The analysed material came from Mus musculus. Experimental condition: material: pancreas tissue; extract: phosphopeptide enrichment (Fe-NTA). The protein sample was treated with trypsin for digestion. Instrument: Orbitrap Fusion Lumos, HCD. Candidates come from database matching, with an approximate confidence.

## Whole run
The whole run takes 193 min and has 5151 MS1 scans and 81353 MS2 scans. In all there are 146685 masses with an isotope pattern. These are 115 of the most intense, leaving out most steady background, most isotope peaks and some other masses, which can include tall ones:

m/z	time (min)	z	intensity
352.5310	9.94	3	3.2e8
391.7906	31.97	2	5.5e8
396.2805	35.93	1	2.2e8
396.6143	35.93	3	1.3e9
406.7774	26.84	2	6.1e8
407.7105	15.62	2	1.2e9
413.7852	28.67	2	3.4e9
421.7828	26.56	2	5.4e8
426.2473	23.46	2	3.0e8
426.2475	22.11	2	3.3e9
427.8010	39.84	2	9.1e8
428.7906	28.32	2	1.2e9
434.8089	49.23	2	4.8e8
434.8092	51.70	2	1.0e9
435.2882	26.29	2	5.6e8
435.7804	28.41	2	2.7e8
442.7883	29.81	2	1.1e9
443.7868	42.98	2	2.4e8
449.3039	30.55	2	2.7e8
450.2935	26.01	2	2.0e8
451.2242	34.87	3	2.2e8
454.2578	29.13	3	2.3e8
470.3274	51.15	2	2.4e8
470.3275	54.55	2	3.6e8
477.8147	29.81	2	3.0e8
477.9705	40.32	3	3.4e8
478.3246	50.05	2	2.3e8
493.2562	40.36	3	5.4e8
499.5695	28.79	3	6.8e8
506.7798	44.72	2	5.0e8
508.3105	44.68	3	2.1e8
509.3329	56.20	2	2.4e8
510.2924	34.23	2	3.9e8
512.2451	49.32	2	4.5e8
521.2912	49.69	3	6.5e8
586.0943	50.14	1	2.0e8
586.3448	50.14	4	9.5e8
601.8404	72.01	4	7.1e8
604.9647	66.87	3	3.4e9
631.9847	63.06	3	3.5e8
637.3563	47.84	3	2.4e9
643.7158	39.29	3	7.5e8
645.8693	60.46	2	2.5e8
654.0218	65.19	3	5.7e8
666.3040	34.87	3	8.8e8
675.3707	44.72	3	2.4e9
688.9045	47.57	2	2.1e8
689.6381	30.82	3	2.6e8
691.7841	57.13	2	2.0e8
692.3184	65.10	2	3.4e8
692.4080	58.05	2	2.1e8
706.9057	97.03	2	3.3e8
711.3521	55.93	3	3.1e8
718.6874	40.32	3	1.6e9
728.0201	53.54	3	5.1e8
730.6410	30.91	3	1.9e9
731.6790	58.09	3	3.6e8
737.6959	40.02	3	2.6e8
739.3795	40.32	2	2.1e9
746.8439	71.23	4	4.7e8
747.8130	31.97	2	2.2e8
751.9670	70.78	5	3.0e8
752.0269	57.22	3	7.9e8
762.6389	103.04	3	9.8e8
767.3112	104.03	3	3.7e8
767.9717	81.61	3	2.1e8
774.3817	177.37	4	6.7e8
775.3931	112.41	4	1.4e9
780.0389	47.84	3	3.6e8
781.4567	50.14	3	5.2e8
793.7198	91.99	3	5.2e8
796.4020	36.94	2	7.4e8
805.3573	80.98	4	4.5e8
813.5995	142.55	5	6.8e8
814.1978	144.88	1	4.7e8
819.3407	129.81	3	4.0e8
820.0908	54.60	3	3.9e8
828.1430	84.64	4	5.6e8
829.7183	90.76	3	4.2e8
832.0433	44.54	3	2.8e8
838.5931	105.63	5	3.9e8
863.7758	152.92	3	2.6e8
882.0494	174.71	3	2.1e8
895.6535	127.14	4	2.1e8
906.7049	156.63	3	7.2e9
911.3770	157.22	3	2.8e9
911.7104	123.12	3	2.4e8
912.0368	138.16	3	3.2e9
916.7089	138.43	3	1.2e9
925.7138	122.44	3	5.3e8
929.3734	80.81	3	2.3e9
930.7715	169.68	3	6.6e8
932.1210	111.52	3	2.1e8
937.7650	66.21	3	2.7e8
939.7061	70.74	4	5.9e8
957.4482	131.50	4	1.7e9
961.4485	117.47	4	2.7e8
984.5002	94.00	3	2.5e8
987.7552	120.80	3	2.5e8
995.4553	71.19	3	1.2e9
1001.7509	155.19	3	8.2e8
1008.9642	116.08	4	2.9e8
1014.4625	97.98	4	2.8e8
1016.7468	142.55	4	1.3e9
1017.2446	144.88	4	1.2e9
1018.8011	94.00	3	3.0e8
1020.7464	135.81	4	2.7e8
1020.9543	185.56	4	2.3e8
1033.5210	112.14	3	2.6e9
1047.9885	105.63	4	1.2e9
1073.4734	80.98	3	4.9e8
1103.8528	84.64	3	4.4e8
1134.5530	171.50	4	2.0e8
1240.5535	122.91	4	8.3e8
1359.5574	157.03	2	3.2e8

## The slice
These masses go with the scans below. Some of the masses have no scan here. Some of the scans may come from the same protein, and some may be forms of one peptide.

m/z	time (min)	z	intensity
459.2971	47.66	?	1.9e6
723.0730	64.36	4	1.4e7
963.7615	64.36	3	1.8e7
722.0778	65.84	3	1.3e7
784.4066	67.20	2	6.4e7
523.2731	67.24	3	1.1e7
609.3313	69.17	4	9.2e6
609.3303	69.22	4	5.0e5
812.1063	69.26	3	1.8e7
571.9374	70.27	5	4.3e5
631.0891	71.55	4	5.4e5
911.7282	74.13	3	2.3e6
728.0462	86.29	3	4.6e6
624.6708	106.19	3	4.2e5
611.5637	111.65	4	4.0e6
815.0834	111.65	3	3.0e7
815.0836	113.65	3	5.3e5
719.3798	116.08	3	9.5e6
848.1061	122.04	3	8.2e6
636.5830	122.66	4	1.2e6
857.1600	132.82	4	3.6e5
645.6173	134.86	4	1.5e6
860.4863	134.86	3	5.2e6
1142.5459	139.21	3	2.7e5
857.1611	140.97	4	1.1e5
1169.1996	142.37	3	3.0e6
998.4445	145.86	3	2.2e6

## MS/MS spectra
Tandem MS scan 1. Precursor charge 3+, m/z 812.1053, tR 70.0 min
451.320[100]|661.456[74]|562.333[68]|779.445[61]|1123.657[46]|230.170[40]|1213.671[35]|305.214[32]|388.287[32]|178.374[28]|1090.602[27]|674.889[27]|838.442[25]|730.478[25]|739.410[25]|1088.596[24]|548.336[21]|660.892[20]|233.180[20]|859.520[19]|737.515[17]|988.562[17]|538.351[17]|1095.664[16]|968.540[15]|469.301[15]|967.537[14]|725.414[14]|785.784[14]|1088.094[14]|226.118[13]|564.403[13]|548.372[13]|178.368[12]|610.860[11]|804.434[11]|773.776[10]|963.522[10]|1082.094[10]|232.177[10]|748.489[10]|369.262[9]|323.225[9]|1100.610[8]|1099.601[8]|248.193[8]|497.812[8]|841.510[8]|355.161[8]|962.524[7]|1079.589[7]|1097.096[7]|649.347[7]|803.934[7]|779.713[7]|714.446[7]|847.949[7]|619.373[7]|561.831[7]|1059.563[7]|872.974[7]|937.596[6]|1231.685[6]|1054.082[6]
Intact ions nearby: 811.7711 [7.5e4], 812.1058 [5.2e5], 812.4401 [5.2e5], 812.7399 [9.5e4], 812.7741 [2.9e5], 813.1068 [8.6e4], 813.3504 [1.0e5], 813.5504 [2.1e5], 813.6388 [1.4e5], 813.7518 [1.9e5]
Possible peptides:
1. [+304.2071]-K[+304.2071]AEGEPQEES[+79.9663]PLK[+304.2071] 99%
From: Bcl-2-associated transcription factor 1 (Bclaf1, Q8K019)
Peaks accounted for:
226.118  internal PQ
305.214  cleaved tag
355.161  internal EPQ
369.262  b1(2+)
451.320  y1
469.301  b3(2+)
497.812  b4(2+)
562.333  b5(2+)
564.403  y2
610.860  b6(2+)
661.456  y3
674.889  b7(2+)
730.478  y4-H3PO4
737.515  b1
739.410  b8(2+)
779.445  precursor-H3PO4(3+)
803.934  b9(2+)
804.434  b9(2+)+i
838.442  b10-H3PO4(2+)
859.520  y5-H3PO4
937.596  b3
988.562  y6-H3PO4
1095.664  a5
1123.657  b5
1213.671  y8-H3PO4

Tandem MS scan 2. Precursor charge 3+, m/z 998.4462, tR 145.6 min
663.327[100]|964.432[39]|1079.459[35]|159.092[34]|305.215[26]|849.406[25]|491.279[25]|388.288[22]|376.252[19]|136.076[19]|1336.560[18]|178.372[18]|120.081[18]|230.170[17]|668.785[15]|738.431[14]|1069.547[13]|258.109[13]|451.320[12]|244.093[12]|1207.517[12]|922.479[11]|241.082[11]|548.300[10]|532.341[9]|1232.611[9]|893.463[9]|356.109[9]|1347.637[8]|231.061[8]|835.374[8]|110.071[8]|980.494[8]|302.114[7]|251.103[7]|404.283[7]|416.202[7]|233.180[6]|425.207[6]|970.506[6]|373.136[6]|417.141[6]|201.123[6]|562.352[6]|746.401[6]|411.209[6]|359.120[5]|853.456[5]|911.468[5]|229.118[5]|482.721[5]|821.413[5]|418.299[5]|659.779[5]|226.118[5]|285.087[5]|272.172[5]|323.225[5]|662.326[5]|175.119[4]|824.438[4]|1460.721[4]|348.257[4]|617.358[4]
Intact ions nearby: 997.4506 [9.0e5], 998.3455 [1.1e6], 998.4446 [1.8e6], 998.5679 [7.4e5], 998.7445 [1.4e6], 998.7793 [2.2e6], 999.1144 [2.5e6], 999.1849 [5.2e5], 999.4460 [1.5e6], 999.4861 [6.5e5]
Possible peptides:
1. [+304.2071]-ADGDWDDQEVLDYFS[+79.9663]DK[+304.2071]ESA 99%
From: Bcl-2-associated transcription factor 1 (Bclaf1, Q8K019)
Peaks accounted for:
120.081  imm F
136.076  imm Y
159.092  imm W
201.123  internal EV-CO
229.118  internal EV
231.061  internal DD
244.093  internal DQ
258.109  internal QE
302.114  internal DW
305.215  cleaved tag
348.257  a1
359.120  internal DDQ
373.136  internal DQE
376.252  b1
417.141  internal DWD
491.279  b2
548.300  b3
562.352  internal K[+304.2071]E
663.327  b4
738.431  y4
821.413  a5
849.406  b5
853.456  y5
922.479  y6-H3PO4
964.432  b6
1069.547  y7-H3PO4
1079.459  b7
1207.517  b8
1232.611  y8-H3PO4
1336.560  b9
1347.637  y9-H3PO4
1460.721  y10-H3PO4

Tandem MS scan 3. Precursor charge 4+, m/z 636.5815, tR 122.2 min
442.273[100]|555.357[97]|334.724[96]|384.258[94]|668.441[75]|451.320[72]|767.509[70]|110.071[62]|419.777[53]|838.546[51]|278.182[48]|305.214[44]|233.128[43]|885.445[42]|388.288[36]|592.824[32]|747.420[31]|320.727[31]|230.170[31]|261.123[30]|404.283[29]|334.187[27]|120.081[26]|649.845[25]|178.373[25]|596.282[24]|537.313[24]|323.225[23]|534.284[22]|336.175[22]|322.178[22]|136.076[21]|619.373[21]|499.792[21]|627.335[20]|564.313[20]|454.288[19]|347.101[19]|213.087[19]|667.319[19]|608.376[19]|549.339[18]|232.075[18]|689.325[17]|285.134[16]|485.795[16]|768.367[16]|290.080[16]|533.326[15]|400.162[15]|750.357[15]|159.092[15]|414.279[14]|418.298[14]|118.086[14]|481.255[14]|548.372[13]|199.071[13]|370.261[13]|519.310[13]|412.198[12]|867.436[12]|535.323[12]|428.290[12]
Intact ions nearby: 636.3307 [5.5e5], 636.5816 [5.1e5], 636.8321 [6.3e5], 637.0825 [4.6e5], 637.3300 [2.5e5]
Possible peptides:
1. [+304.2071]-HIIVAC[+57.0215]EGNPYVPVHFDATV picked at isotope +1 99%
From: Ribonuclease pancreatic (Rnase1, P00683)
Peaks accounted for:
110.071  imm H
118.086  y1
120.081  imm F
136.076  imm Y
232.075  internal AC[+57.0215]
233.128  internal PY-CO
261.123  internal PY
278.182  b2(2+)
285.134  internal HF
290.080  internal C[+57.0215]E
305.214  cleaved tag
334.187  internal PVH
334.724  b3(2+)
347.101  internal C[+57.0215]EG
384.258  b4(2+)
400.162  internal HFD
414.279  a1
419.777  b5(2+)
442.273  b1
481.255  internal PVHF
499.792  b6(2+)
555.357  b2
564.313  b7(2+)
592.824  b8(2+)
596.282  internal PVHFD
649.845  b9(2+)
667.319  internal PVHFDA
668.441  b3
689.325  y6
767.509  b4
838.546  b5
867.436  y8-H2O
885.445  y8

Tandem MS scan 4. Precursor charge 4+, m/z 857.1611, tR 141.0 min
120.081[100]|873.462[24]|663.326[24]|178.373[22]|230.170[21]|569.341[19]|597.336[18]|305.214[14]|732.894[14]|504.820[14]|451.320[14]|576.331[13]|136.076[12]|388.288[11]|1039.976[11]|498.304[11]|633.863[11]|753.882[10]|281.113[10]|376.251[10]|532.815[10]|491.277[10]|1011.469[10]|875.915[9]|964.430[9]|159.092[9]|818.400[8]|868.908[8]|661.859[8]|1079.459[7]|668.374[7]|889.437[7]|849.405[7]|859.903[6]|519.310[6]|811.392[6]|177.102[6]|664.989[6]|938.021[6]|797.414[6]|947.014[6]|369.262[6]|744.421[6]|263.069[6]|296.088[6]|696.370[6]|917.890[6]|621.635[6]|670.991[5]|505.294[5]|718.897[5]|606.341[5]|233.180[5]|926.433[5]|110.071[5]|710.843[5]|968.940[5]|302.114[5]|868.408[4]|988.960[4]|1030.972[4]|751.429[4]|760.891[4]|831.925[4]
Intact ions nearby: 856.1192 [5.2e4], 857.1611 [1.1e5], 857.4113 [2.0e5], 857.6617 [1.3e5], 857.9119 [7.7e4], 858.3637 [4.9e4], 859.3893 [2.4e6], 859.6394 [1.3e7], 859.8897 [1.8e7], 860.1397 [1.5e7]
Against scan 2, the neutral mass is about 432.30 Da heavier. Recurring here: that scan's b1, b2, b4, b5, b6 and b7.
Possible peptides:
1. [+304.2071]-ADGDWDDQEVLDYFSDK[+304.2071]ES[+79.9663]AK[+304.2071] 55%
2. [+304.2071]-ADGDWDDQEVLDYFS[+79.9663]DK[+304.2071]ESAK[+304.2071] 40%
The site of the modification is ambiguous.
From: Bcl-2-associated transcription factor 1 (Bclaf1, Q8K019)
Peaks accounted for (top candidate):
120.081  imm F
136.076  imm Y
159.092  imm W
305.214  cleaved tag
376.251  b1
451.320  y1
491.277  b2
663.326  b4
751.429  y8-H3PO4(2+)
818.400  y4
849.405  b5
947.014  y11-H3PO4(2+)
964.430  b6
1079.459  b7

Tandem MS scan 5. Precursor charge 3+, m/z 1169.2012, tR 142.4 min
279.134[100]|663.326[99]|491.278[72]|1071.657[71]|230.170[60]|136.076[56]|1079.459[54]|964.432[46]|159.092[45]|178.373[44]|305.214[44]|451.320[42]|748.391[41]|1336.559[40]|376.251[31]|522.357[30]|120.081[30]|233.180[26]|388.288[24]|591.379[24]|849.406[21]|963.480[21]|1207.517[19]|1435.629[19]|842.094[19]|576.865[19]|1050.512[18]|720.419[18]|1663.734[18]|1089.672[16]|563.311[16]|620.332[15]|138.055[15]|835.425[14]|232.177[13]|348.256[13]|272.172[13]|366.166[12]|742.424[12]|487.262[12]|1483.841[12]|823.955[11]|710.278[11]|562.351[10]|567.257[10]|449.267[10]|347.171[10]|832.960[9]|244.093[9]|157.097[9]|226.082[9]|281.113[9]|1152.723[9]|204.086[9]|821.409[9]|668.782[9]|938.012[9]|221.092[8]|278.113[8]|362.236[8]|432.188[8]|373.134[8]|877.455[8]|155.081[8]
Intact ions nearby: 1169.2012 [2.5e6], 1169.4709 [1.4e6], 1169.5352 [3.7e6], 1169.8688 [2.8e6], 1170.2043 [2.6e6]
Relative to scan 2, the neutral mass is about 512.26 Da heavier. Shared peaks include that scan's b1, b2, b4, b5, b6, b7, b8 and b9.
Possible peptides:
1. [+304.2071]-ADGDWDDQEVLDYFS[+79.9663]DK[+304.2071]ES[+79.9663]AK[+304.2071] 80%
2. [+304.2071]-ADGDWDDQEVLDY[+79.9663]FSDK[+304.2071]ES[+79.9663]AK[+304.2071] 20%
The site of the modification is ambiguous.
From: Bcl-2-associated transcription factor 1 (Bclaf1, Q8K019)
Peaks accounted for (top candidate):
120.081  imm F
136.076  imm Y
159.092  imm W
244.093  internal DQ
305.214  cleaved tag
348.256  a1
373.134  internal DQE
376.251  b1
451.320  y1
491.278  b2
522.357  y2
562.351  internal K[+304.2071]E
576.865  y5-H3PO4(2+)
591.379  y3-H3PO4
663.326  b4
720.419  y4-H3PO4
821.409  a5
849.406  b5
964.432  b6
1079.459  b7
1152.723  y5-H3PO4
1207.517  b8
1336.559  b9
1435.629  b10
1663.734  b12

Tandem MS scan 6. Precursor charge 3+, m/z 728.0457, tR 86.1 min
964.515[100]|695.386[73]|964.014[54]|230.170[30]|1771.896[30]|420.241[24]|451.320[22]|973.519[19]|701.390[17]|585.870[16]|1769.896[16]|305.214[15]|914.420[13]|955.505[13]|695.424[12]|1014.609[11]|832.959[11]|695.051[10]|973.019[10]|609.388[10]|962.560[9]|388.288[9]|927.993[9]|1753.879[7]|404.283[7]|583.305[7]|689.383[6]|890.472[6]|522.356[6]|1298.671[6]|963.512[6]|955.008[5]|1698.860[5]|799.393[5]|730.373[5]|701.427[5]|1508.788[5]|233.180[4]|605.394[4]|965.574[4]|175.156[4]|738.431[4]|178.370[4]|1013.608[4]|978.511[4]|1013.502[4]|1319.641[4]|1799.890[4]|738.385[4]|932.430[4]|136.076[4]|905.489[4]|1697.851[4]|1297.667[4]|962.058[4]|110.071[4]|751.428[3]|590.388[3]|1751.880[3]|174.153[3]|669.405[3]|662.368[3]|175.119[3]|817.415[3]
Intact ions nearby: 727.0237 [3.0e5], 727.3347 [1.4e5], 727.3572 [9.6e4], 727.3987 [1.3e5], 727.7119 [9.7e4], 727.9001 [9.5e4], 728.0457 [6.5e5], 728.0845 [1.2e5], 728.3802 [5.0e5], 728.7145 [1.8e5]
Possible peptides:
1. [+304.2071]-DYFS[+79.9663]DK[+304.2071]ESAK[+304.2071] 99%
From: Bcl-2-associated transcription factor 1 (Bclaf1, Q8K019)
Peaks accounted for:
136.076  imm Y
305.214  cleaved tag
420.241  b1
451.320  y1
522.356  y2
583.305  b2
585.870  y5(2+)
609.388  y3
695.386  precursor-H3PO4(3+)
730.373  b3
738.385  b7-H3PO4(2+)
738.431  y4
751.428  y8-H3PO4(2+)
799.393  b4-H3PO4
817.415  b9-H3PO4(2+)
832.959  y9-H3PO4(2+)
914.420  b5-H3PO4

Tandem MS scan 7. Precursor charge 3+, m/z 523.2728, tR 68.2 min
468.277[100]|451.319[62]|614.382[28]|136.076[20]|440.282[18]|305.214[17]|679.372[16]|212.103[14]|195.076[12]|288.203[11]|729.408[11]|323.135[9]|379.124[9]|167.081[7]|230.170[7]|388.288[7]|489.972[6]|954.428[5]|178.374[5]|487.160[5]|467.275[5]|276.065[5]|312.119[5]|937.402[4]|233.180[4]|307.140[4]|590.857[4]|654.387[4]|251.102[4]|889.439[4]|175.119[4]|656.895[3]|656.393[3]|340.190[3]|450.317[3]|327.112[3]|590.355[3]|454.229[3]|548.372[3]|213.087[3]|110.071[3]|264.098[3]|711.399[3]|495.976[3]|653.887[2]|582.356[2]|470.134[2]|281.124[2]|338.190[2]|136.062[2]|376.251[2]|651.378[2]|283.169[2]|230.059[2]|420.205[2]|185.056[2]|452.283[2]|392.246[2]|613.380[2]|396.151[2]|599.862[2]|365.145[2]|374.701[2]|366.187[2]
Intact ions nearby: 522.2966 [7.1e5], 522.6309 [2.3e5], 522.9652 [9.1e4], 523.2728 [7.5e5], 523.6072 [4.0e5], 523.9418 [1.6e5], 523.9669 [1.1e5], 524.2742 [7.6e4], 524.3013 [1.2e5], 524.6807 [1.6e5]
Possible peptides:
1. [+304.2071]-YPNC[+57.0215]DYK[+304.2071] 99%
From: Ribonuclease pancreatic (Rnase1, P00683)
Peaks accounted for:
136.076  imm Y
212.103  internal PN
276.065  internal C[+57.0215]D
305.214  cleaved tag
440.282  a1
451.319  y1
468.277  b1
487.160  internal PNC[+57.0215]D
614.382  y2
651.378  a3
679.372  b3
711.399  y3-H2O
729.408  y3
889.439  y4
937.402  b5-NH3
954.428  b5

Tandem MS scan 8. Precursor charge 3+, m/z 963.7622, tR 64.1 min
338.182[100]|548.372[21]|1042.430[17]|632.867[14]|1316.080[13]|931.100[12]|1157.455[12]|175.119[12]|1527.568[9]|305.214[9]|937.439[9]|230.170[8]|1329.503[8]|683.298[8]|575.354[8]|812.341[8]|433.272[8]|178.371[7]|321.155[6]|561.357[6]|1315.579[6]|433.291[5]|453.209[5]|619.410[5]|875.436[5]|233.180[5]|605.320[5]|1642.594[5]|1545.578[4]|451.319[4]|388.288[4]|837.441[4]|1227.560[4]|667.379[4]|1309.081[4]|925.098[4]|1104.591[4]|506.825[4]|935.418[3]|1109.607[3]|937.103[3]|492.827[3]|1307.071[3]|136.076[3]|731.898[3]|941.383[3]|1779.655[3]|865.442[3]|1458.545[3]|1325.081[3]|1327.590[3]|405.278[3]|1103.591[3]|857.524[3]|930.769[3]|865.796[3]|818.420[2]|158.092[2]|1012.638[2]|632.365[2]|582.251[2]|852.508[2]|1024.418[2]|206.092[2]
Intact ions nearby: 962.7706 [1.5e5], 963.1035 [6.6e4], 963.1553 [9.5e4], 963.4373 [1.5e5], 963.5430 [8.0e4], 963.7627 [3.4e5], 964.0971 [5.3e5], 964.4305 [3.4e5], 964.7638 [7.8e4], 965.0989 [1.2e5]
Possible peptides:
1. [+304.2071]-QK[+304.2071]FHDS[+79.9663]EGDDTEETEDYR 99%
From: Bcl-2-associated transcription factor 1 (Bclaf1, Q8K019)
Peaks accounted for:
136.076  imm Y
158.092  y1-NH3
175.119  y1
305.214  cleaved tag
321.155  y2-NH3
338.182  y2
405.278  a1
433.272  b1
433.291  b2(2+)
453.209  y3
506.825  b3(2+)
575.354  b4(2+)
582.251  y4
632.867  b5(2+)
667.379  b6-H3PO4(2+)
683.298  y5
731.898  b7-H3PO4(2+)
812.341  y6
875.436  b10-H3PO4(2+)
931.100  precursor-H3PO4(3+)
941.383  y7
1012.638  b3
1024.418  y8-H2O
1042.430  y8
1157.455  y9
1227.560  b16-H3PO4(2+)
1309.081  b17-H3PO4(2+)
1329.503  y11
1458.545  y12
1527.568  y13-H3PO4
1642.594  y14-H3PO4
1779.655  y15-H3PO4

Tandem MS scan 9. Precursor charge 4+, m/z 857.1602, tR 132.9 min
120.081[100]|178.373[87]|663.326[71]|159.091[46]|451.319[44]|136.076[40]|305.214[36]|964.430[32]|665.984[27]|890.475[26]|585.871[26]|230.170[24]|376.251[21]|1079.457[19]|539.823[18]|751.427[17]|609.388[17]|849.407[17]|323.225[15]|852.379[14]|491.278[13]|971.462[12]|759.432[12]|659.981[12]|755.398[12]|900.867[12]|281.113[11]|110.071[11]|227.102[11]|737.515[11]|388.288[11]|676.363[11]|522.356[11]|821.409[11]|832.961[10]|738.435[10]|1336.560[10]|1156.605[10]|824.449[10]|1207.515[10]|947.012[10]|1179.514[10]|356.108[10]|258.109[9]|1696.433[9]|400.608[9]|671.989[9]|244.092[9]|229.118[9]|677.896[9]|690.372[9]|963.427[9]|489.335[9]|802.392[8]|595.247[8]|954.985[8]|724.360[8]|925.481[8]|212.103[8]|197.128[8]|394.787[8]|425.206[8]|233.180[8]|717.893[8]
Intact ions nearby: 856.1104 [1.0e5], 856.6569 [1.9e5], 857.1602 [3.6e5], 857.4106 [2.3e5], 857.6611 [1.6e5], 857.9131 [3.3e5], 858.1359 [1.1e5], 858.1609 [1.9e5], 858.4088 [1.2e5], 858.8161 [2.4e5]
Compared with scan 2, the neutral mass is about 432.29 Da heavier. The peaks in common include scan 2's b1, b2, b4, b5, b6, b7, b8 and b9.
Possible peptides:
1. [+304.2071]-ADGDWDDQEVLDYFS[+79.9663]DK[+304.2071]ESAK[+304.2071] 99%
From: Bcl-2-associated transcription factor 1 (Bclaf1, Q8K019)
Peaks accounted for:
120.081  imm F
136.076  imm Y
159.091  imm W
229.118  internal EV
244.092  internal DQ
258.109  internal QE
305.214  cleaved tag
376.251  b1
451.319  y1
491.278  b2
522.356  y2
585.871  y5(2+)
609.388  y3
663.326  b4
677.896  y7-H3PO4(2+)
738.435  y4
751.427  y8-H3PO4(2+)
821.409  y15(3+)
832.961  y9-H3PO4(2+)
849.407  b5
890.475  y10-H3PO4(2+)
947.012  y11-H3PO4(2+)
964.430  b6
1079.457  b7
1207.515  b8
1336.560  b9

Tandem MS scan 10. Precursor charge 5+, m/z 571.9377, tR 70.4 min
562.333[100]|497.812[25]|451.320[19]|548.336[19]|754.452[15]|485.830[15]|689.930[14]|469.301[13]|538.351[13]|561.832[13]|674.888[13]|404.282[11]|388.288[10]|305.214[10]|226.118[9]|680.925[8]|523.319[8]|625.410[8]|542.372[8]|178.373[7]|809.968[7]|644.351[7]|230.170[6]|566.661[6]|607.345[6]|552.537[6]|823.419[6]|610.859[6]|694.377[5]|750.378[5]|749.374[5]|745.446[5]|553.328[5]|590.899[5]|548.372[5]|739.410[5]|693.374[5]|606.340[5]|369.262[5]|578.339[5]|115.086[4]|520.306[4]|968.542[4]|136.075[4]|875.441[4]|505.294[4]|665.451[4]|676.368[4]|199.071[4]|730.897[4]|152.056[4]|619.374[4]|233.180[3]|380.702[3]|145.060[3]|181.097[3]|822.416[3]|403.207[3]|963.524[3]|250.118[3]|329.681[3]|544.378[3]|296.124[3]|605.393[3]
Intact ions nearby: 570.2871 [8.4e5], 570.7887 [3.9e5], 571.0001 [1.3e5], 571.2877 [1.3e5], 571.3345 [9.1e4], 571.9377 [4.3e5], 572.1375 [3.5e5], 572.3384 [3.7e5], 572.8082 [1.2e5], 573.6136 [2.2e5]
Against scan 1, the neutral mass is about 421.36 Da heavier. The peaks in common include scan 1's b1(2+), b3(2+), b4(2+), b5(2+), b6(2+), b7(2+), b8(2+) and y1.
Possible peptides:
1. [+304.2071]-K[+304.2071]AEGEPQEES[-18.0106]PLK[+304.2071]SK[+304.2071] 90%
From: Bcl-2-associated transcription factor 1 (Bclaf1, Q8K019)
Peaks accounted for:
199.071  internal ES[-18.0106]
226.118  internal PQ
296.124  internal ES[-18.0106]P
305.214  cleaved tag
369.262  b1(2+)
451.320  y1
469.301  b3(2+)
485.830  y3(2+)
497.812  b4(2+)
538.351  y2
542.372  y4(2+)
553.328  b5-H2O(2+)
562.333  b5(2+)
578.339  y10(3+)
590.899  y5(2+)
610.859  b6(2+)
625.410  y6(2+)
674.888  b7(2+)
680.925  y7-H2O(2+)
689.930  y7(2+)
730.897  b8-NH3(2+)
739.410  b8(2+)
745.446  y8-H2O(2+)
754.452  y8(2+)
809.968  y9-NH3(2+)

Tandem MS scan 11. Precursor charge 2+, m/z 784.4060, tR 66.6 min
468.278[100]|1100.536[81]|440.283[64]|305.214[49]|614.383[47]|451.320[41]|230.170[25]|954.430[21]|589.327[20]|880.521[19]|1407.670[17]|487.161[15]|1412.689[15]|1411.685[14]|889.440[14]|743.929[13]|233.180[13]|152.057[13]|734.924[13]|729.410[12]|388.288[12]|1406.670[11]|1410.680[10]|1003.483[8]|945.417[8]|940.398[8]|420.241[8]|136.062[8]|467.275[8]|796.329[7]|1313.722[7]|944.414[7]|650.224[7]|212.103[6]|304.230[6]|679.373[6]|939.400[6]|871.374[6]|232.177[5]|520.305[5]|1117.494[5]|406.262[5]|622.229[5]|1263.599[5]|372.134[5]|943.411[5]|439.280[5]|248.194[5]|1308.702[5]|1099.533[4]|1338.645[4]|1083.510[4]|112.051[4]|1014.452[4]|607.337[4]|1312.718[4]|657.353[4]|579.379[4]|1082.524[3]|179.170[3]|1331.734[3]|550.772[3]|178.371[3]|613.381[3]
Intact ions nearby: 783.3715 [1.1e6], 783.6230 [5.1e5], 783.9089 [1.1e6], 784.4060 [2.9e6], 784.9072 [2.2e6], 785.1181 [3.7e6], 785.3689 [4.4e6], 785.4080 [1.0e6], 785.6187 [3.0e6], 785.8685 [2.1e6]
The same neutral mass as scan 7, at another charge, but 2 min earlier. Shared peaks include scan 7's b1, b3, b5, y1, y2, y3 and y4.
Possible peptides:
1. [+304.2071]-YPNC[+57.0215]DYK[+304.2071] 99%
From: Ribonuclease pancreatic (Rnase1, P00683)
Peaks accounted for:
212.103  internal PN
305.214  cleaved tag
372.134  internal PNC[+57.0215]
440.283  a1
451.320  y1
468.278  b1
487.161  internal PNC[+57.0215]D
550.772  y6(2+)
614.383  y2
650.224  internal PNC[+57.0215]DY
679.373  b3
729.410  y3
889.440  y4
954.430  b5
1003.483  y5
1082.524  y6-H2O
1083.510  y6-NH3
1100.536  y6
1117.494  b6

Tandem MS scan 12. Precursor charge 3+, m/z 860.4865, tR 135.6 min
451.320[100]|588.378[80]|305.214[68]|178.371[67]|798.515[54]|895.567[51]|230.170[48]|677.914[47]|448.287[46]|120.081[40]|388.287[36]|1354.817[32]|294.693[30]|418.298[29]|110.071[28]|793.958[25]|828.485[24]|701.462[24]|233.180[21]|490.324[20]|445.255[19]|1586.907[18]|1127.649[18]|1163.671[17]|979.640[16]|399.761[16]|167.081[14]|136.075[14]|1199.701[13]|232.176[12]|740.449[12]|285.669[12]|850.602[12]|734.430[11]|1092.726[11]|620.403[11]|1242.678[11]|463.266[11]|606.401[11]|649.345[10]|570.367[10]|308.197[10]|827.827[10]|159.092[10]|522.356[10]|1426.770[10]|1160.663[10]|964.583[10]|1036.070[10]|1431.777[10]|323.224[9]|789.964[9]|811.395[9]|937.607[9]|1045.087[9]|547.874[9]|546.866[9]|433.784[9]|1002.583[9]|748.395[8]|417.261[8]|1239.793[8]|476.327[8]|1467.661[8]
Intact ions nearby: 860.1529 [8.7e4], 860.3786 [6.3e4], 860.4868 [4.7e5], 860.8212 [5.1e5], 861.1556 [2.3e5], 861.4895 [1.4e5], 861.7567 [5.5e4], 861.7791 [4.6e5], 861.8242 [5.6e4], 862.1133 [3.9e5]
Possible peptides:
1. [+304.2071]-LK[+304.2071]ELFDYS[+79.9663]PPLHK[+304.2071] 99%
From: Bcl-2-associated transcription factor 1 (Bclaf1, Q8K019)
Peaks accounted for:
110.071  imm H
120.081  imm F
136.075  imm Y
294.693  y2(2+)
305.214  cleaved tag
308.197  internal PPL
399.761  y4(2+)
418.298  b1
445.255  internal PPLH
448.287  y5(2+)
451.320  y1
490.324  b3(2+)
546.866  b4(2+)
570.367  y2-H2O
588.378  y2
620.403  b5(2+)
677.914  b6(2+)
701.462  y3
793.958  b8-H3PO4(2+)
798.515  y4
827.827  precursor-H3PO4(3+)
850.602  b2
895.567  y5
964.583  y6-H3PO4
979.640  b3
1092.726  b4
1127.649  y7-H3PO4
1239.793  b5
1242.678  y8-H3PO4
1354.817  b6
1586.907  b8-H3PO4

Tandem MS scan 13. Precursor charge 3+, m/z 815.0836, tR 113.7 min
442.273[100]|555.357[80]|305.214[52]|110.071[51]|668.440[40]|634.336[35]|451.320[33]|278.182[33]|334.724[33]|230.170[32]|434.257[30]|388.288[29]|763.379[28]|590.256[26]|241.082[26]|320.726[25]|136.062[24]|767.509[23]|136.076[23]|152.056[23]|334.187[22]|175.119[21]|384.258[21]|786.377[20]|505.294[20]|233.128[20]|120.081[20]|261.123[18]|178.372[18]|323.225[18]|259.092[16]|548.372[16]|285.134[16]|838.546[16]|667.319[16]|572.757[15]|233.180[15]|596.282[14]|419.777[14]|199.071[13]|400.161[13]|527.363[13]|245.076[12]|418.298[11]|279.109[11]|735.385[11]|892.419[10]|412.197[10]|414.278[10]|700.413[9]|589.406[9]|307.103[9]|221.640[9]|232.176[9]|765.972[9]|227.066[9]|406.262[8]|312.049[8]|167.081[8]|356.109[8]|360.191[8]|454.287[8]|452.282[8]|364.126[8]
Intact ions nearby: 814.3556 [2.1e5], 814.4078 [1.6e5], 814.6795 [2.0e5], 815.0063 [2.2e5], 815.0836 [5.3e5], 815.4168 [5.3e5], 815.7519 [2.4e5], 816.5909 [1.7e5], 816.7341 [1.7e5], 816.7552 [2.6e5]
Possible peptides:
1. [+304.2071]-HIIVAC[+57.0215]EGNPYVPVHFDAT 65%
From: Ribonuclease pancreatic (Rnase1, P00683), if the peptide is right
Peaks accounted for:
110.071  imm H
120.081  imm F
136.076  imm Y
221.640  b1(2+)
233.128  internal PY-CO
261.123  internal PY
278.182  b2(2+)
285.134  internal HF
305.214  cleaved tag
334.187  internal PVH
334.724  b3(2+)
360.191  internal PYV
384.258  b4(2+)
400.161  internal HFD
414.278  a1
419.777  b5(2+)
442.273  b1
527.363  a2
555.357  b2
590.256  y5
596.282  internal PVHFD
667.319  internal PVHFDA
668.440  b3
767.509  b4
786.377  y7
838.546  b5

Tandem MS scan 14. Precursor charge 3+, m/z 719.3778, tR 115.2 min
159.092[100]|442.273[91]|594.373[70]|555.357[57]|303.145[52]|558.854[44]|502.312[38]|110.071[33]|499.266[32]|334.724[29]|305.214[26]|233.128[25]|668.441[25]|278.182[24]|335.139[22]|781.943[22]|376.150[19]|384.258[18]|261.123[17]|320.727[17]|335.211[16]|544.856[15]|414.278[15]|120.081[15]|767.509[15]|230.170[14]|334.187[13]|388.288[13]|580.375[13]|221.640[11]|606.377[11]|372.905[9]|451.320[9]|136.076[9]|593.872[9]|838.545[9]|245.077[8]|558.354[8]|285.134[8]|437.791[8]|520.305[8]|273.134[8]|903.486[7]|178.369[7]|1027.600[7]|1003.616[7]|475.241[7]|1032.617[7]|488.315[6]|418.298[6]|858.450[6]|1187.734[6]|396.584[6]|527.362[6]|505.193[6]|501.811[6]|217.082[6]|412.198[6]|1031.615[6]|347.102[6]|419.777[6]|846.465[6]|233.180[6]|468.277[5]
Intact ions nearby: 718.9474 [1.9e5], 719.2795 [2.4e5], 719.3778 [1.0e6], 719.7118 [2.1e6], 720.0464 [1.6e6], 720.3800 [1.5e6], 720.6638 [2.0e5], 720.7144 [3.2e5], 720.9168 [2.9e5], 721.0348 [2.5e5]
Possible peptides:
1. [+304.2071]-HIIVAC[+57.0215]EGNPYVPVHF 99%
From: Ribonuclease pancreatic (Rnase1, P00683)
Peaks accounted for:
110.071  imm H
120.081  imm F
136.076  imm Y
221.640  b1(2+)
278.182  b2(2+)
285.134  y2-H2O
303.145  y2
305.214  cleaved tag
334.187  internal PVH
334.724  b3(2+)
347.102  internal C[+57.0215]EG
384.258  b4(2+)
414.278  a1
419.777  b5(2+)
442.273  b1
499.266  y4
527.362  a2
555.357  b2
668.441  b3
767.509  b4
838.545  b5
858.450  y7

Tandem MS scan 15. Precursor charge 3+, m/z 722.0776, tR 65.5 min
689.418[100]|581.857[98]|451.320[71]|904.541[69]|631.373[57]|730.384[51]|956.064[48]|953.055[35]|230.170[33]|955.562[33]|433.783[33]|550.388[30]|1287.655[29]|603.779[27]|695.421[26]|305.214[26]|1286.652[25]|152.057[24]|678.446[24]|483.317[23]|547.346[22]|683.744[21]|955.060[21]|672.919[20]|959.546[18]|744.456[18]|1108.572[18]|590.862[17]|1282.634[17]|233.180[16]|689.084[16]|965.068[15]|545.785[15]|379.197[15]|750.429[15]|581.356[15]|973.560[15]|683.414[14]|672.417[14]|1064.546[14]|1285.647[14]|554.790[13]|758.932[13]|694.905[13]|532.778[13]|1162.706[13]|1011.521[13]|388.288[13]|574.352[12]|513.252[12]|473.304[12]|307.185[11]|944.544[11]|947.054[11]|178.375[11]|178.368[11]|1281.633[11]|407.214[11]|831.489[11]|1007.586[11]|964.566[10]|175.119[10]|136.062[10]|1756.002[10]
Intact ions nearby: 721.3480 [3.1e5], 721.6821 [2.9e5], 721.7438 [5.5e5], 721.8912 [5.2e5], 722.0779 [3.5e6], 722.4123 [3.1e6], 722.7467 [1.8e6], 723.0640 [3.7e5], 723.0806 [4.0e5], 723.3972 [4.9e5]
Possible peptides:
1. [+304.2071]-K[+304.2071]EVQS[+79.9663]PEQVK[+304.2071] 99%
From: Bcl-2-associated transcription factor 1 (Bclaf1, Q8K019)
Peaks accounted for:
305.214  cleaved tag
433.783  b2(2+)
451.320  y1
483.317  b3(2+)
547.346  b4(2+)
550.388  y2
581.857  b5-H3PO4(2+)
678.446  y3
689.418  precursor-H3PO4(3+)
694.905  b7-H3PO4(2+)
758.932  b8-H3PO4(2+)
904.541  y5
973.560  y6-H3PO4
1162.706  b5-H3PO4
1281.633  y8-NH3
1282.634  y8-NH3+i

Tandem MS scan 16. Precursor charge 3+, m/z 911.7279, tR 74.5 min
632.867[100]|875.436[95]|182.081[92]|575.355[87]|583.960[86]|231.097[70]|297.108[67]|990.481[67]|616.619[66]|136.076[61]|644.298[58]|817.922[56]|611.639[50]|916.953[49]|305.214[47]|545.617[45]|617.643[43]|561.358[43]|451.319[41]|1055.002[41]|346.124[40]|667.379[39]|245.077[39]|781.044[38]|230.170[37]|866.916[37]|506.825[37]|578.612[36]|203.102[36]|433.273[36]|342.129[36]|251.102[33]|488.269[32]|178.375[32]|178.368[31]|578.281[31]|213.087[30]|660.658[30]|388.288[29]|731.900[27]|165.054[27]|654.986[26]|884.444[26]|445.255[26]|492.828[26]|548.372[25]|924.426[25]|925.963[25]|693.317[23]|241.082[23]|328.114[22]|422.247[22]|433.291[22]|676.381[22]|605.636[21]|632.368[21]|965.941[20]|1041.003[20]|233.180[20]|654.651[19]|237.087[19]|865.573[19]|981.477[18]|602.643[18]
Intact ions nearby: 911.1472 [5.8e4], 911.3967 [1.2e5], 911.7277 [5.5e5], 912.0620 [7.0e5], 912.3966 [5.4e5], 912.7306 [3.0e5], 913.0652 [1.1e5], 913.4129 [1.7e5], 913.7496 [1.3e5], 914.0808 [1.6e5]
Compared with scan 8, this peptide measures about 156.10 Da lighter. The peaks in common include scan 8's b1, b2(2+), b3(2+), b4(2+) and b5(2+). Moved by the same mass: scan 8's y2 to 182.081 (y1 here), y3 to 297.108 (y2 here).
Possible peptides:
1. [+304.2071]-QK[+304.2071]FHDS[+79.9663]EGDDTEETEDY 99%
From: Bcl-2-associated transcription factor 1 (Bclaf1, Q8K019)
Peaks accounted for:
136.076  imm Y
182.081  y1
297.108  y2
305.214  cleaved tag
328.114  internal DTE-H2O
346.124  internal DTE
433.273  b1
433.291  b2(2+)
506.825  b3(2+)
575.355  b4(2+)
632.867  b5(2+)
667.379  b6-H3PO4(2+)
731.900  b7-H3PO4(2+)
817.922  b9-H3PO4(2+)
865.573  b2
866.916  b9(2+)
875.436  b10-H3PO4(2+)
924.426  b10(2+)
925.963  b11-H3PO4(2+)
965.941  b11-H2O(2+)
990.481  b12-H3PO4(2+)
1055.002  b13-H3PO4(2+)

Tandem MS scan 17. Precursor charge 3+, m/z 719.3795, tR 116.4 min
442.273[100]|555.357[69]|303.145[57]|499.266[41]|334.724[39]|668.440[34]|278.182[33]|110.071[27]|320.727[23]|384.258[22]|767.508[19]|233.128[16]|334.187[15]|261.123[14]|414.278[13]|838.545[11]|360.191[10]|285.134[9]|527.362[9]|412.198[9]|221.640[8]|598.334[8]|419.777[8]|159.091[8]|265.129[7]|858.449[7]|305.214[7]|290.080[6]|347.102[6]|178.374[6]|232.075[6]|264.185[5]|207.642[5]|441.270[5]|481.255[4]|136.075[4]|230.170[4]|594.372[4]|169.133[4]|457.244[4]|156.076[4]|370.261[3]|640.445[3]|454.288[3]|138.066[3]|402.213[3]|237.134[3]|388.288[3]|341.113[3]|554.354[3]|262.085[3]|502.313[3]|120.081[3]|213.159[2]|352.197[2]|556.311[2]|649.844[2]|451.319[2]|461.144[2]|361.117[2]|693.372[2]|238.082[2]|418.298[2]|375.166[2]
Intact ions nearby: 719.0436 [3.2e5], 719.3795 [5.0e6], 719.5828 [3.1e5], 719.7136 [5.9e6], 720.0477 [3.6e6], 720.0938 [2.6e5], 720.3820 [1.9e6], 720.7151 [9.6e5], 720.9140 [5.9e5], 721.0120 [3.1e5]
The same precursor as scan 14. Recurring here: that scan's b3(2+), b4, b4(2+), b5, b5(2+), y2, y4 and y7.
Possible peptides:
1. [+304.2071]-HIIVAC[+57.0215]EGNPYVPVHF 99%
From: Ribonuclease pancreatic (Rnase1, P00683)
Peaks accounted for:
110.071  imm H
120.081  imm F
136.075  imm Y
213.159  internal IV
221.640  b1(2+)
232.075  internal AC[+57.0215]
233.128  internal PY-CO
237.134  internal VH
261.123  internal PY
262.085  internal C[+57.0215]E-CO
278.182  b2(2+)
285.134  y2-H2O
290.080  internal C[+57.0215]E
303.145  y2
305.214  cleaved tag
334.187  internal PVH
334.724  b3(2+)
347.102  internal C[+57.0215]EG
360.191  internal PYV
361.117  internal AC[+57.0215]E
375.166  internal NPY
384.258  b4(2+)
402.213  y3
414.278  a1
419.777  b5(2+)
442.273  b1
457.244  internal PYVP
461.144  internal C[+57.0215]EGN
481.255  y4-H2O
499.266  y4
527.362  a2
555.357  b2
556.311  internal PYVPV
598.334  y5
640.445  a3
649.844  b9(2+)
668.440  b3
693.372  internal PYVPVH
767.508  b4
838.545  b5
858.449  y7

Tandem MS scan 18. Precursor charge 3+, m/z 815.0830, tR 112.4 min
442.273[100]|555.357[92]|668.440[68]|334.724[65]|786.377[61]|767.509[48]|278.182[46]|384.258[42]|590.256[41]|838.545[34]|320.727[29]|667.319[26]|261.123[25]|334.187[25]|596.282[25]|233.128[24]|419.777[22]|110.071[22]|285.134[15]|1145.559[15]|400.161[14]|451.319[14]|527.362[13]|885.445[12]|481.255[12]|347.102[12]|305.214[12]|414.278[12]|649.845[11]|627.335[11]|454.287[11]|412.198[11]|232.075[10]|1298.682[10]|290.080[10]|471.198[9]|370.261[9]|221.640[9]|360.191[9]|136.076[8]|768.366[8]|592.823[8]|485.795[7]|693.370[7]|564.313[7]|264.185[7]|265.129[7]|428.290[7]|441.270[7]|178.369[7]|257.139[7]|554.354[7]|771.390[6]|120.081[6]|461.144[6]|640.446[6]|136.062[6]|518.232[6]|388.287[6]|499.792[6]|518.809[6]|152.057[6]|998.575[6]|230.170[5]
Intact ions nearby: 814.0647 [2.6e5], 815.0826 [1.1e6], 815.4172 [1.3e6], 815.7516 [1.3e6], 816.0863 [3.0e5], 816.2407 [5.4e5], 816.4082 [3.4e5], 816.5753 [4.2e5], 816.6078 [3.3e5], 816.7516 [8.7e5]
Against scan 17, this peptide measures about 287.11 Da heavier. The peaks in common include scan 17's b2(2+), b3, b3(2+), b4, b4(2+), b5, b5(2+) and b9(2+). Moved by the same mass: scan 17's y2 to 590.256 (y5 here), y4 to 786.377 (y7 here), y5 to 885.445 (y8 here), y7 to 1145.559 (y10 here).
Possible peptides:
1. [+304.2071]-HIIVAC[+57.0215]EGNPYVPVHFDAT 99%
From: Ribonuclease pancreatic (Rnase1, P00683)
Peaks accounted for:
110.071  imm H
120.081  imm F
136.076  imm Y
221.640  b1(2+)
232.075  internal AC[+57.0215]
233.128  internal PY-CO
257.139  internal HF-CO
261.123  internal PY
278.182  b2(2+)
285.134  internal HF
290.080  internal C[+57.0215]E
305.214  cleaved tag
334.187  internal PVH
334.724  b3(2+)
347.102  internal C[+57.0215]EG
360.191  internal PYV
384.258  b4(2+)
400.161  internal HFD
414.278  a1
419.777  b5(2+)
442.273  b1
461.144  internal C[+57.0215]EGN
471.198  internal HFDA
481.255  internal PVHF
499.792  b6(2+)
527.362  a2
555.357  b2
564.313  b7(2+)
590.256  y5
592.823  b8(2+)
596.282  internal PVHFD
640.446  a3
649.845  b9(2+)
667.319  internal PVHFDA
668.440  b3
693.370  internal PYVPVH
767.509  b4
768.366  y7-H2O
771.390  b11-NH3(2+)
786.377  y7
838.545  b5
885.445  y8
998.575  b6
1145.559  y10
1298.682  b9

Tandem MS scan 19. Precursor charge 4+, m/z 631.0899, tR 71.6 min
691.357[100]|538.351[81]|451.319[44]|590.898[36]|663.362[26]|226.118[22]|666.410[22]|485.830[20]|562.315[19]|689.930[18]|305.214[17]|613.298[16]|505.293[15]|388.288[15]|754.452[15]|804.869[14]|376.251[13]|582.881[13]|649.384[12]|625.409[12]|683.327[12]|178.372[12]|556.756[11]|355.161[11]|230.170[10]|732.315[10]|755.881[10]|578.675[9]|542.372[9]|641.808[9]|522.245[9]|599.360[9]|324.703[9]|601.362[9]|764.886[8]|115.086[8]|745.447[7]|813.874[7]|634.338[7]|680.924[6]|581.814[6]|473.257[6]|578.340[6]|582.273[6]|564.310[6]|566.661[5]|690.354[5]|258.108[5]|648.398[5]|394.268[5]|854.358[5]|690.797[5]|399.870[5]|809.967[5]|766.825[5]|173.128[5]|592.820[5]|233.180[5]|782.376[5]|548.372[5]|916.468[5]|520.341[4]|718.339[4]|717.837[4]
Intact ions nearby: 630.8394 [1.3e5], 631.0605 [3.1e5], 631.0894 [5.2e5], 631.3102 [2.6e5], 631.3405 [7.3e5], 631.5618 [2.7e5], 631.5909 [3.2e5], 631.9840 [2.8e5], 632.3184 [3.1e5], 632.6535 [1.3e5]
Compared with scan 10, the neutral mass is about 334.32 Da lighter. The peaks in common include scan 10's y1, y2, y3(2+), y4(2+) and y5(2+).
Possible peptides:
1. [+304.2071]-AEGEPQEES[+79.9663]PLK[+304.2071]SK[+304.2071] 99%
From: Bcl-2-associated transcription factor 1 (Bclaf1, Q8K019)
Peaks accounted for:
226.118  internal PQ
258.108  internal QE
305.214  cleaved tag
355.161  internal EPQ
376.251  b1
394.268  y5(3+)
451.319  y1
485.830  y3(2+)
505.293  b2
520.341  y2-H2O
538.351  y2
542.372  y4(2+)
562.315  b3
590.898  y5(2+)
625.409  y6-H3PO4(2+)
663.362  a4
689.930  y7-H3PO4(2+)
691.357  b4
754.452  y8-H3PO4(2+)
916.468  b6

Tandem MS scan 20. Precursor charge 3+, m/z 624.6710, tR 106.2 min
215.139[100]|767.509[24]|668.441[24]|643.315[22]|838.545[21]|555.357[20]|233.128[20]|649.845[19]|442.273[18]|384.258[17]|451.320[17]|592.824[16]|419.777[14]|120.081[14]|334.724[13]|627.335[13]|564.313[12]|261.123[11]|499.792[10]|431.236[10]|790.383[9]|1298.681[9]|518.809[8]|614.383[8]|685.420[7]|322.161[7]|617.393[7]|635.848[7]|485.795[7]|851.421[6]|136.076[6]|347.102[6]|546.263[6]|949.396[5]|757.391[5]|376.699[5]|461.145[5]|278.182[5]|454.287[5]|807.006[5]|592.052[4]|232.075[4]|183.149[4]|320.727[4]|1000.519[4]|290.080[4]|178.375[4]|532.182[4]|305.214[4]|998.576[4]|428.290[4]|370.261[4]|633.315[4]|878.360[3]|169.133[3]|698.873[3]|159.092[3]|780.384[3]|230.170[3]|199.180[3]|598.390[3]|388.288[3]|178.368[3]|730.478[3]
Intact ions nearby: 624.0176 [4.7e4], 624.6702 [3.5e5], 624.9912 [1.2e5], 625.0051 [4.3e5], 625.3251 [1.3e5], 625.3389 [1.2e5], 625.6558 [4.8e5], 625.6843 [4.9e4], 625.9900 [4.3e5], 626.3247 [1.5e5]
Against scan 14, this peptide measures about 284.12 Da lighter. The peaks in common include that scan's b2, b2(2+), b3, b3(2+), b4, b4(2+), b5 and b5(2+). Moved by the same mass: scan 14's y4 to 215.139 (y2 here).
Possible peptides:
1. [+304.2071]-HIIVAC[+57.0215]EGNPYVPV 99%
From: Ribonuclease pancreatic (Rnase1, P00683)
Peaks accounted for:
136.076  imm Y
215.139  y2
232.075  internal AC[+57.0215]
233.128  internal PY-CO
261.123  internal PY
278.182  b2(2+)
290.080  internal C[+57.0215]E
305.214  cleaved tag
334.724  b3(2+)
347.102  internal C[+57.0215]EG
384.258  b4(2+)
419.777  b5(2+)
442.273  b1
461.145  internal C[+57.0215]EGN
499.792  b6(2+)
555.357  b2
564.313  b7(2+)
592.824  b8(2+)
649.845  b9(2+)
668.441  b3
767.509  b4
838.545  b5
998.576  b6
1298.681  b9

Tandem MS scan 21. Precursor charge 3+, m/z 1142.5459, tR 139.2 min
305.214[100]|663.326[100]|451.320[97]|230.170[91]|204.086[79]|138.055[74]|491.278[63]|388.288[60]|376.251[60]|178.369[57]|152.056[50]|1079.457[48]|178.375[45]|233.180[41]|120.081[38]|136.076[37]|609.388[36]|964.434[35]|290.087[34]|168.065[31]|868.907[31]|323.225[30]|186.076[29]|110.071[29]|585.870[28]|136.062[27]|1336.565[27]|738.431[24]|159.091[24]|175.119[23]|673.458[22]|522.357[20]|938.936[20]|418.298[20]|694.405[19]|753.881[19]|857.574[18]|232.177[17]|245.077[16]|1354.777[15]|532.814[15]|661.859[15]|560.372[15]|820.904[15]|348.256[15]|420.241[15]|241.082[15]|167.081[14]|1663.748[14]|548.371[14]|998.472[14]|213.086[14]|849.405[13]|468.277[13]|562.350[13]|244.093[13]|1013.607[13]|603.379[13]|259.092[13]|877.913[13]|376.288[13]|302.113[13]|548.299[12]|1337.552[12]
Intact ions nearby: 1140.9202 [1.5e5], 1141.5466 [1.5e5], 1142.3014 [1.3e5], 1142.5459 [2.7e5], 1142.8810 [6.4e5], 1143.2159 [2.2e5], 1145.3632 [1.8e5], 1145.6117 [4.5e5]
Same neutral mass as scan 9, in a different charge state, but 6 min later. Recurring here: that scan's b6, b7, b9, y1, y2, y3, y4 and y5(2+).
Possible peptides:
1. [+304.2071]-ADGDWDDQEVLDYFS[+79.9663]DK[+304.2071]ESAK[+304.2071] 95%
From: Bcl-2-associated transcription factor 1 (Bclaf1, Q8K019)
Peaks accounted for:
120.081  imm F
136.076  imm Y
159.091  imm W
305.214  cleaved tag
348.256  a1
376.251  b1
451.320  y1
491.278  b2
522.357  y2
548.299  b3
585.870  y5(2+)
609.388  y3
663.326  b4
738.431  y4
849.405  b5
964.434  b6
1079.457  b7
1336.565  b9
1354.777  y7-H3PO4
1663.748  b12

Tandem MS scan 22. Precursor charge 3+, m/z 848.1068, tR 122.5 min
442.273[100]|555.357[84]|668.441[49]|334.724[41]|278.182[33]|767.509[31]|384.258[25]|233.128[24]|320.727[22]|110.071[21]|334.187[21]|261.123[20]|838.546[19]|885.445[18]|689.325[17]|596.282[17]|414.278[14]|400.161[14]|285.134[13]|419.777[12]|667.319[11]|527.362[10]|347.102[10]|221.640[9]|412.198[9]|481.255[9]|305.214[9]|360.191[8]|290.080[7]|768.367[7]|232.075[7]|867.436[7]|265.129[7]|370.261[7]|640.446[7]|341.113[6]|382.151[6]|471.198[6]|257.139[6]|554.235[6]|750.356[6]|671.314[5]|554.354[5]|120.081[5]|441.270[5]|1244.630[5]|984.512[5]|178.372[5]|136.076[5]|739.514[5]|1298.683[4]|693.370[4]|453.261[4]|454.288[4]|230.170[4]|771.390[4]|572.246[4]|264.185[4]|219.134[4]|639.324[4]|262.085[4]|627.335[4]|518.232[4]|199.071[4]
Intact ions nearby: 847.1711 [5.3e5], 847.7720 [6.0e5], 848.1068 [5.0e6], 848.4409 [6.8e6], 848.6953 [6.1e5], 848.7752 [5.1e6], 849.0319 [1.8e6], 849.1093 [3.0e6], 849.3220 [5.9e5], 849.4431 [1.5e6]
Relative to scan 18, this peptide measures about 99.07 Da heavier. Shared peaks include scan 18's b2(2+), b3, b3(2+), b4, b4(2+), b5, b5(2+) and b9. Shifted by that mass: that scan's y5 to 689.325 (y6 here), y7 to 885.445 (y8 here), y8 to 984.512 (y9 here), y10 to 1244.630 (y11 here).
Possible peptides:
1. [+304.2071]-HIIVAC[+57.0215]EGNPYVPVHFDATV 99%
From: Ribonuclease pancreatic (Rnase1, P00683)
Peaks accounted for:
110.071  imm H
120.081  imm F
136.076  imm Y
219.134  y2
221.640  b1(2+)
232.075  internal AC[+57.0215]
233.128  internal PY-CO
257.139  internal HF-CO
261.123  internal PY
262.085  internal C[+57.0215]E-CO
278.182  b2(2+)
285.134  internal HF
290.080  internal C[+57.0215]E
305.214  cleaved tag
334.187  internal PVH
334.724  b3(2+)
347.102  internal C[+57.0215]EG
360.191  internal PYV
384.258  b4(2+)
400.161  internal HFD
414.278  a1
419.777  b5(2+)
442.273  b1
471.198  internal HFDA
481.255  internal PVHF
527.362  a2
555.357  b2
596.282  internal PVHFD
640.446  a3
667.319  internal PVHFDA
668.441  b3
671.314  y6-H2O
689.325  y6
693.370  internal PYVPVH
739.514  a4
767.509  b4
771.390  b11-NH3(2+)
838.546  b5
867.436  y8-H2O
885.445  y8
984.512  y9
1244.630  y11
1298.683  b9

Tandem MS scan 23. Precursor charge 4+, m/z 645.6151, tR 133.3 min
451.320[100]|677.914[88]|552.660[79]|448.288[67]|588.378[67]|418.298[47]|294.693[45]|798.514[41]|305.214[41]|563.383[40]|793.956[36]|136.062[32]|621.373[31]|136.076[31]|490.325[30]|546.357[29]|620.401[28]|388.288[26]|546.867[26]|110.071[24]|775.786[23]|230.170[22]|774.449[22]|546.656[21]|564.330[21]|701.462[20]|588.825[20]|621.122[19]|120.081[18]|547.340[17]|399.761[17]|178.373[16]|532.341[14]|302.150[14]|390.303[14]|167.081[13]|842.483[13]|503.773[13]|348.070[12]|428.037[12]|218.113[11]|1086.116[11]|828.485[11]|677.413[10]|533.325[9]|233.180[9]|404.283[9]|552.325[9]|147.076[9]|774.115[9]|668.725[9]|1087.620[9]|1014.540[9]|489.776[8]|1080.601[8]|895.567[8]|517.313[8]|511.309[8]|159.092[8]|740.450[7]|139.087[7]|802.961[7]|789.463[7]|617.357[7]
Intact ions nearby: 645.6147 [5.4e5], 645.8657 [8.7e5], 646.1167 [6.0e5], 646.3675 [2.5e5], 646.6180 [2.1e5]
The same neutral mass as scan 12, at another charge, but 2 min earlier. Recurring here: that scan's y1, y2, y2(2+), y3, y4, y4(2+), y5 and y5(2+).
Possible peptides:
1. [+304.2071]-LK[+304.2071]ELFDYS[+79.9663]PPLHK[+304.2071] 98%
From: Bcl-2-associated transcription factor 1 (Bclaf1, Q8K019)
Peaks accounted for:
110.071  imm H
120.081  imm F
136.076  imm Y
294.693  y2(2+)
305.214  cleaved tag
390.303  a1
399.761  y4(2+)
418.298  b1
448.288  y5(2+)
451.320  y1
490.325  b3(2+)
546.867  b4(2+)
564.330  y7-H3PO4(2+)
588.378  y2
620.401  b5(2+)
621.122  precursor-H3PO4(4+)
621.373  precursor-H3PO4(4+)+i
677.914  b6(2+)
701.462  y3
793.956  b8-H3PO4(2+)
798.514  y4
842.483  b9-H3PO4(2+)
895.567  y5

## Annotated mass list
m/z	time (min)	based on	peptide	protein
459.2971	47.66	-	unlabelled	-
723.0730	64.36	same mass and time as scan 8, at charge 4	[+304.2071]-QK[+304.2071]FHDS[+79.9663]EGDDTEETEDYR	Bclaf1
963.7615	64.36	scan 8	[+304.2071]-QK[+304.2071]FHDS[+79.9663]EGDDTEETEDYR	Bclaf1
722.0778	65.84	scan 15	[+304.2071]-K[+304.2071]EVQS[+79.9663]PEQVK[+304.2071]	Bclaf1
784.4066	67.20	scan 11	[+304.2071]-YPNC[+57.0215]DYK[+304.2071]	Rnase1
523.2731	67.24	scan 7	[+304.2071]-YPNC[+57.0215]DYK[+304.2071]	Rnase1
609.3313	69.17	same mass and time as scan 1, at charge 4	[+304.2071]-K[+304.2071]AEGEPQEES[+79.9663]PLK[+304.2071]	Bclaf1
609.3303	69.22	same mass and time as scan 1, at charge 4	[+304.2071]-K[+304.2071]AEGEPQEES[+79.9663]PLK[+304.2071]	Bclaf1
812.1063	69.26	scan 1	[+304.2071]-K[+304.2071]AEGEPQEES[+79.9663]PLK[+304.2071]	Bclaf1
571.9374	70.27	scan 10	[+304.2071]-K[+304.2071]AEGEPQEES[-18.0106]PLK[+304.2071]SK[+304.2071]	Bclaf1
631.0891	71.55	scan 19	[+304.2071]-AEGEPQEES[+79.9663]PLK[+304.2071]SK[+304.2071]	Bclaf1
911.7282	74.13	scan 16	[+304.2071]-QK[+304.2071]FHDS[+79.9663]EGDDTEETEDY	Bclaf1
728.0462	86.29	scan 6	[+304.2071]-DYFS[+79.9663]DK[+304.2071]ESAK[+304.2071]	Bclaf1
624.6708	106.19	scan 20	[+304.2071]-HIIVAC[+57.0215]EGNPYVPV	Rnase1
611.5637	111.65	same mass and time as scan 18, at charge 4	[+304.2071]-HIIVAC[+57.0215]EGNPYVPVHFDAT	Rnase1
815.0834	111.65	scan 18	[+304.2071]-HIIVAC[+57.0215]EGNPYVPVHFDAT	Rnase1
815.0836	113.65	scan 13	[+304.2071]-HIIVAC[+57.0215]EGNPYVPVHFDAT (uncertain)	Rnase1, if the peptide is right
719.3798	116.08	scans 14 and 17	[+304.2071]-HIIVAC[+57.0215]EGNPYVPVHF	Rnase1
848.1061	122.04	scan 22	[+304.2071]-HIIVAC[+57.0215]EGNPYVPVHFDATV	Rnase1
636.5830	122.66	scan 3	[+304.2071]-HIIVAC[+57.0215]EGNPYVPVHFDATV picked at isotope +1	Rnase1
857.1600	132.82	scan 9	[+304.2071]-ADGDWDDQEVLDYFS[+79.9663]DK[+304.2071]ESAK[+304.2071]	Bclaf1
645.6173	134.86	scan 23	[+304.2071]-LK[+304.2071]ELFDYS[+79.9663]PPLHK[+304.2071]	Bclaf1
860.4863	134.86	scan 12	[+304.2071]-LK[+304.2071]ELFDYS[+79.9663]PPLHK[+304.2071]	Bclaf1
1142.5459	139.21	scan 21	[+304.2071]-ADGDWDDQEVLDYFS[+79.9663]DK[+304.2071]ESAK[+304.2071]	Bclaf1
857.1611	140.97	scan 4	[+304.2071]-ADGDWDDQEVLDYFSDK[+304.2071]ES[+79.9663]AK[+304.2071] (site uncertain)	Bclaf1
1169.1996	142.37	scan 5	[+304.2071]-ADGDWDDQEVLDYFS[+79.9663]DK[+304.2071]ES[+79.9663]AK[+304.2071] (site uncertain)	Bclaf1
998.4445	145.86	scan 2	[+304.2071]-ADGDWDDQEVLDYFS[+79.9663]DK[+304.2071]ESA	Bclaf1

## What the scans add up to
- Scans 1, 2, 4, 5, 6, 8, 9, 10, 12, 15, 16, 19, 21 and 23: 10 peptides of Bcl-2-associated transcription factor 1 (Bclaf1, Q8K019). These scans cover residues 168-182, 369-407, 490-499 and 503-515 of its 919 residues.
- Scans 3, 7, 11, 14, 17, 18, 20 and 22: 5 peptides of Ribonuclease pancreatic (Rnase1, P00683). These scans cover residues 117-123 and 130-149 of its 149 residues. Scan 13 may belong here too.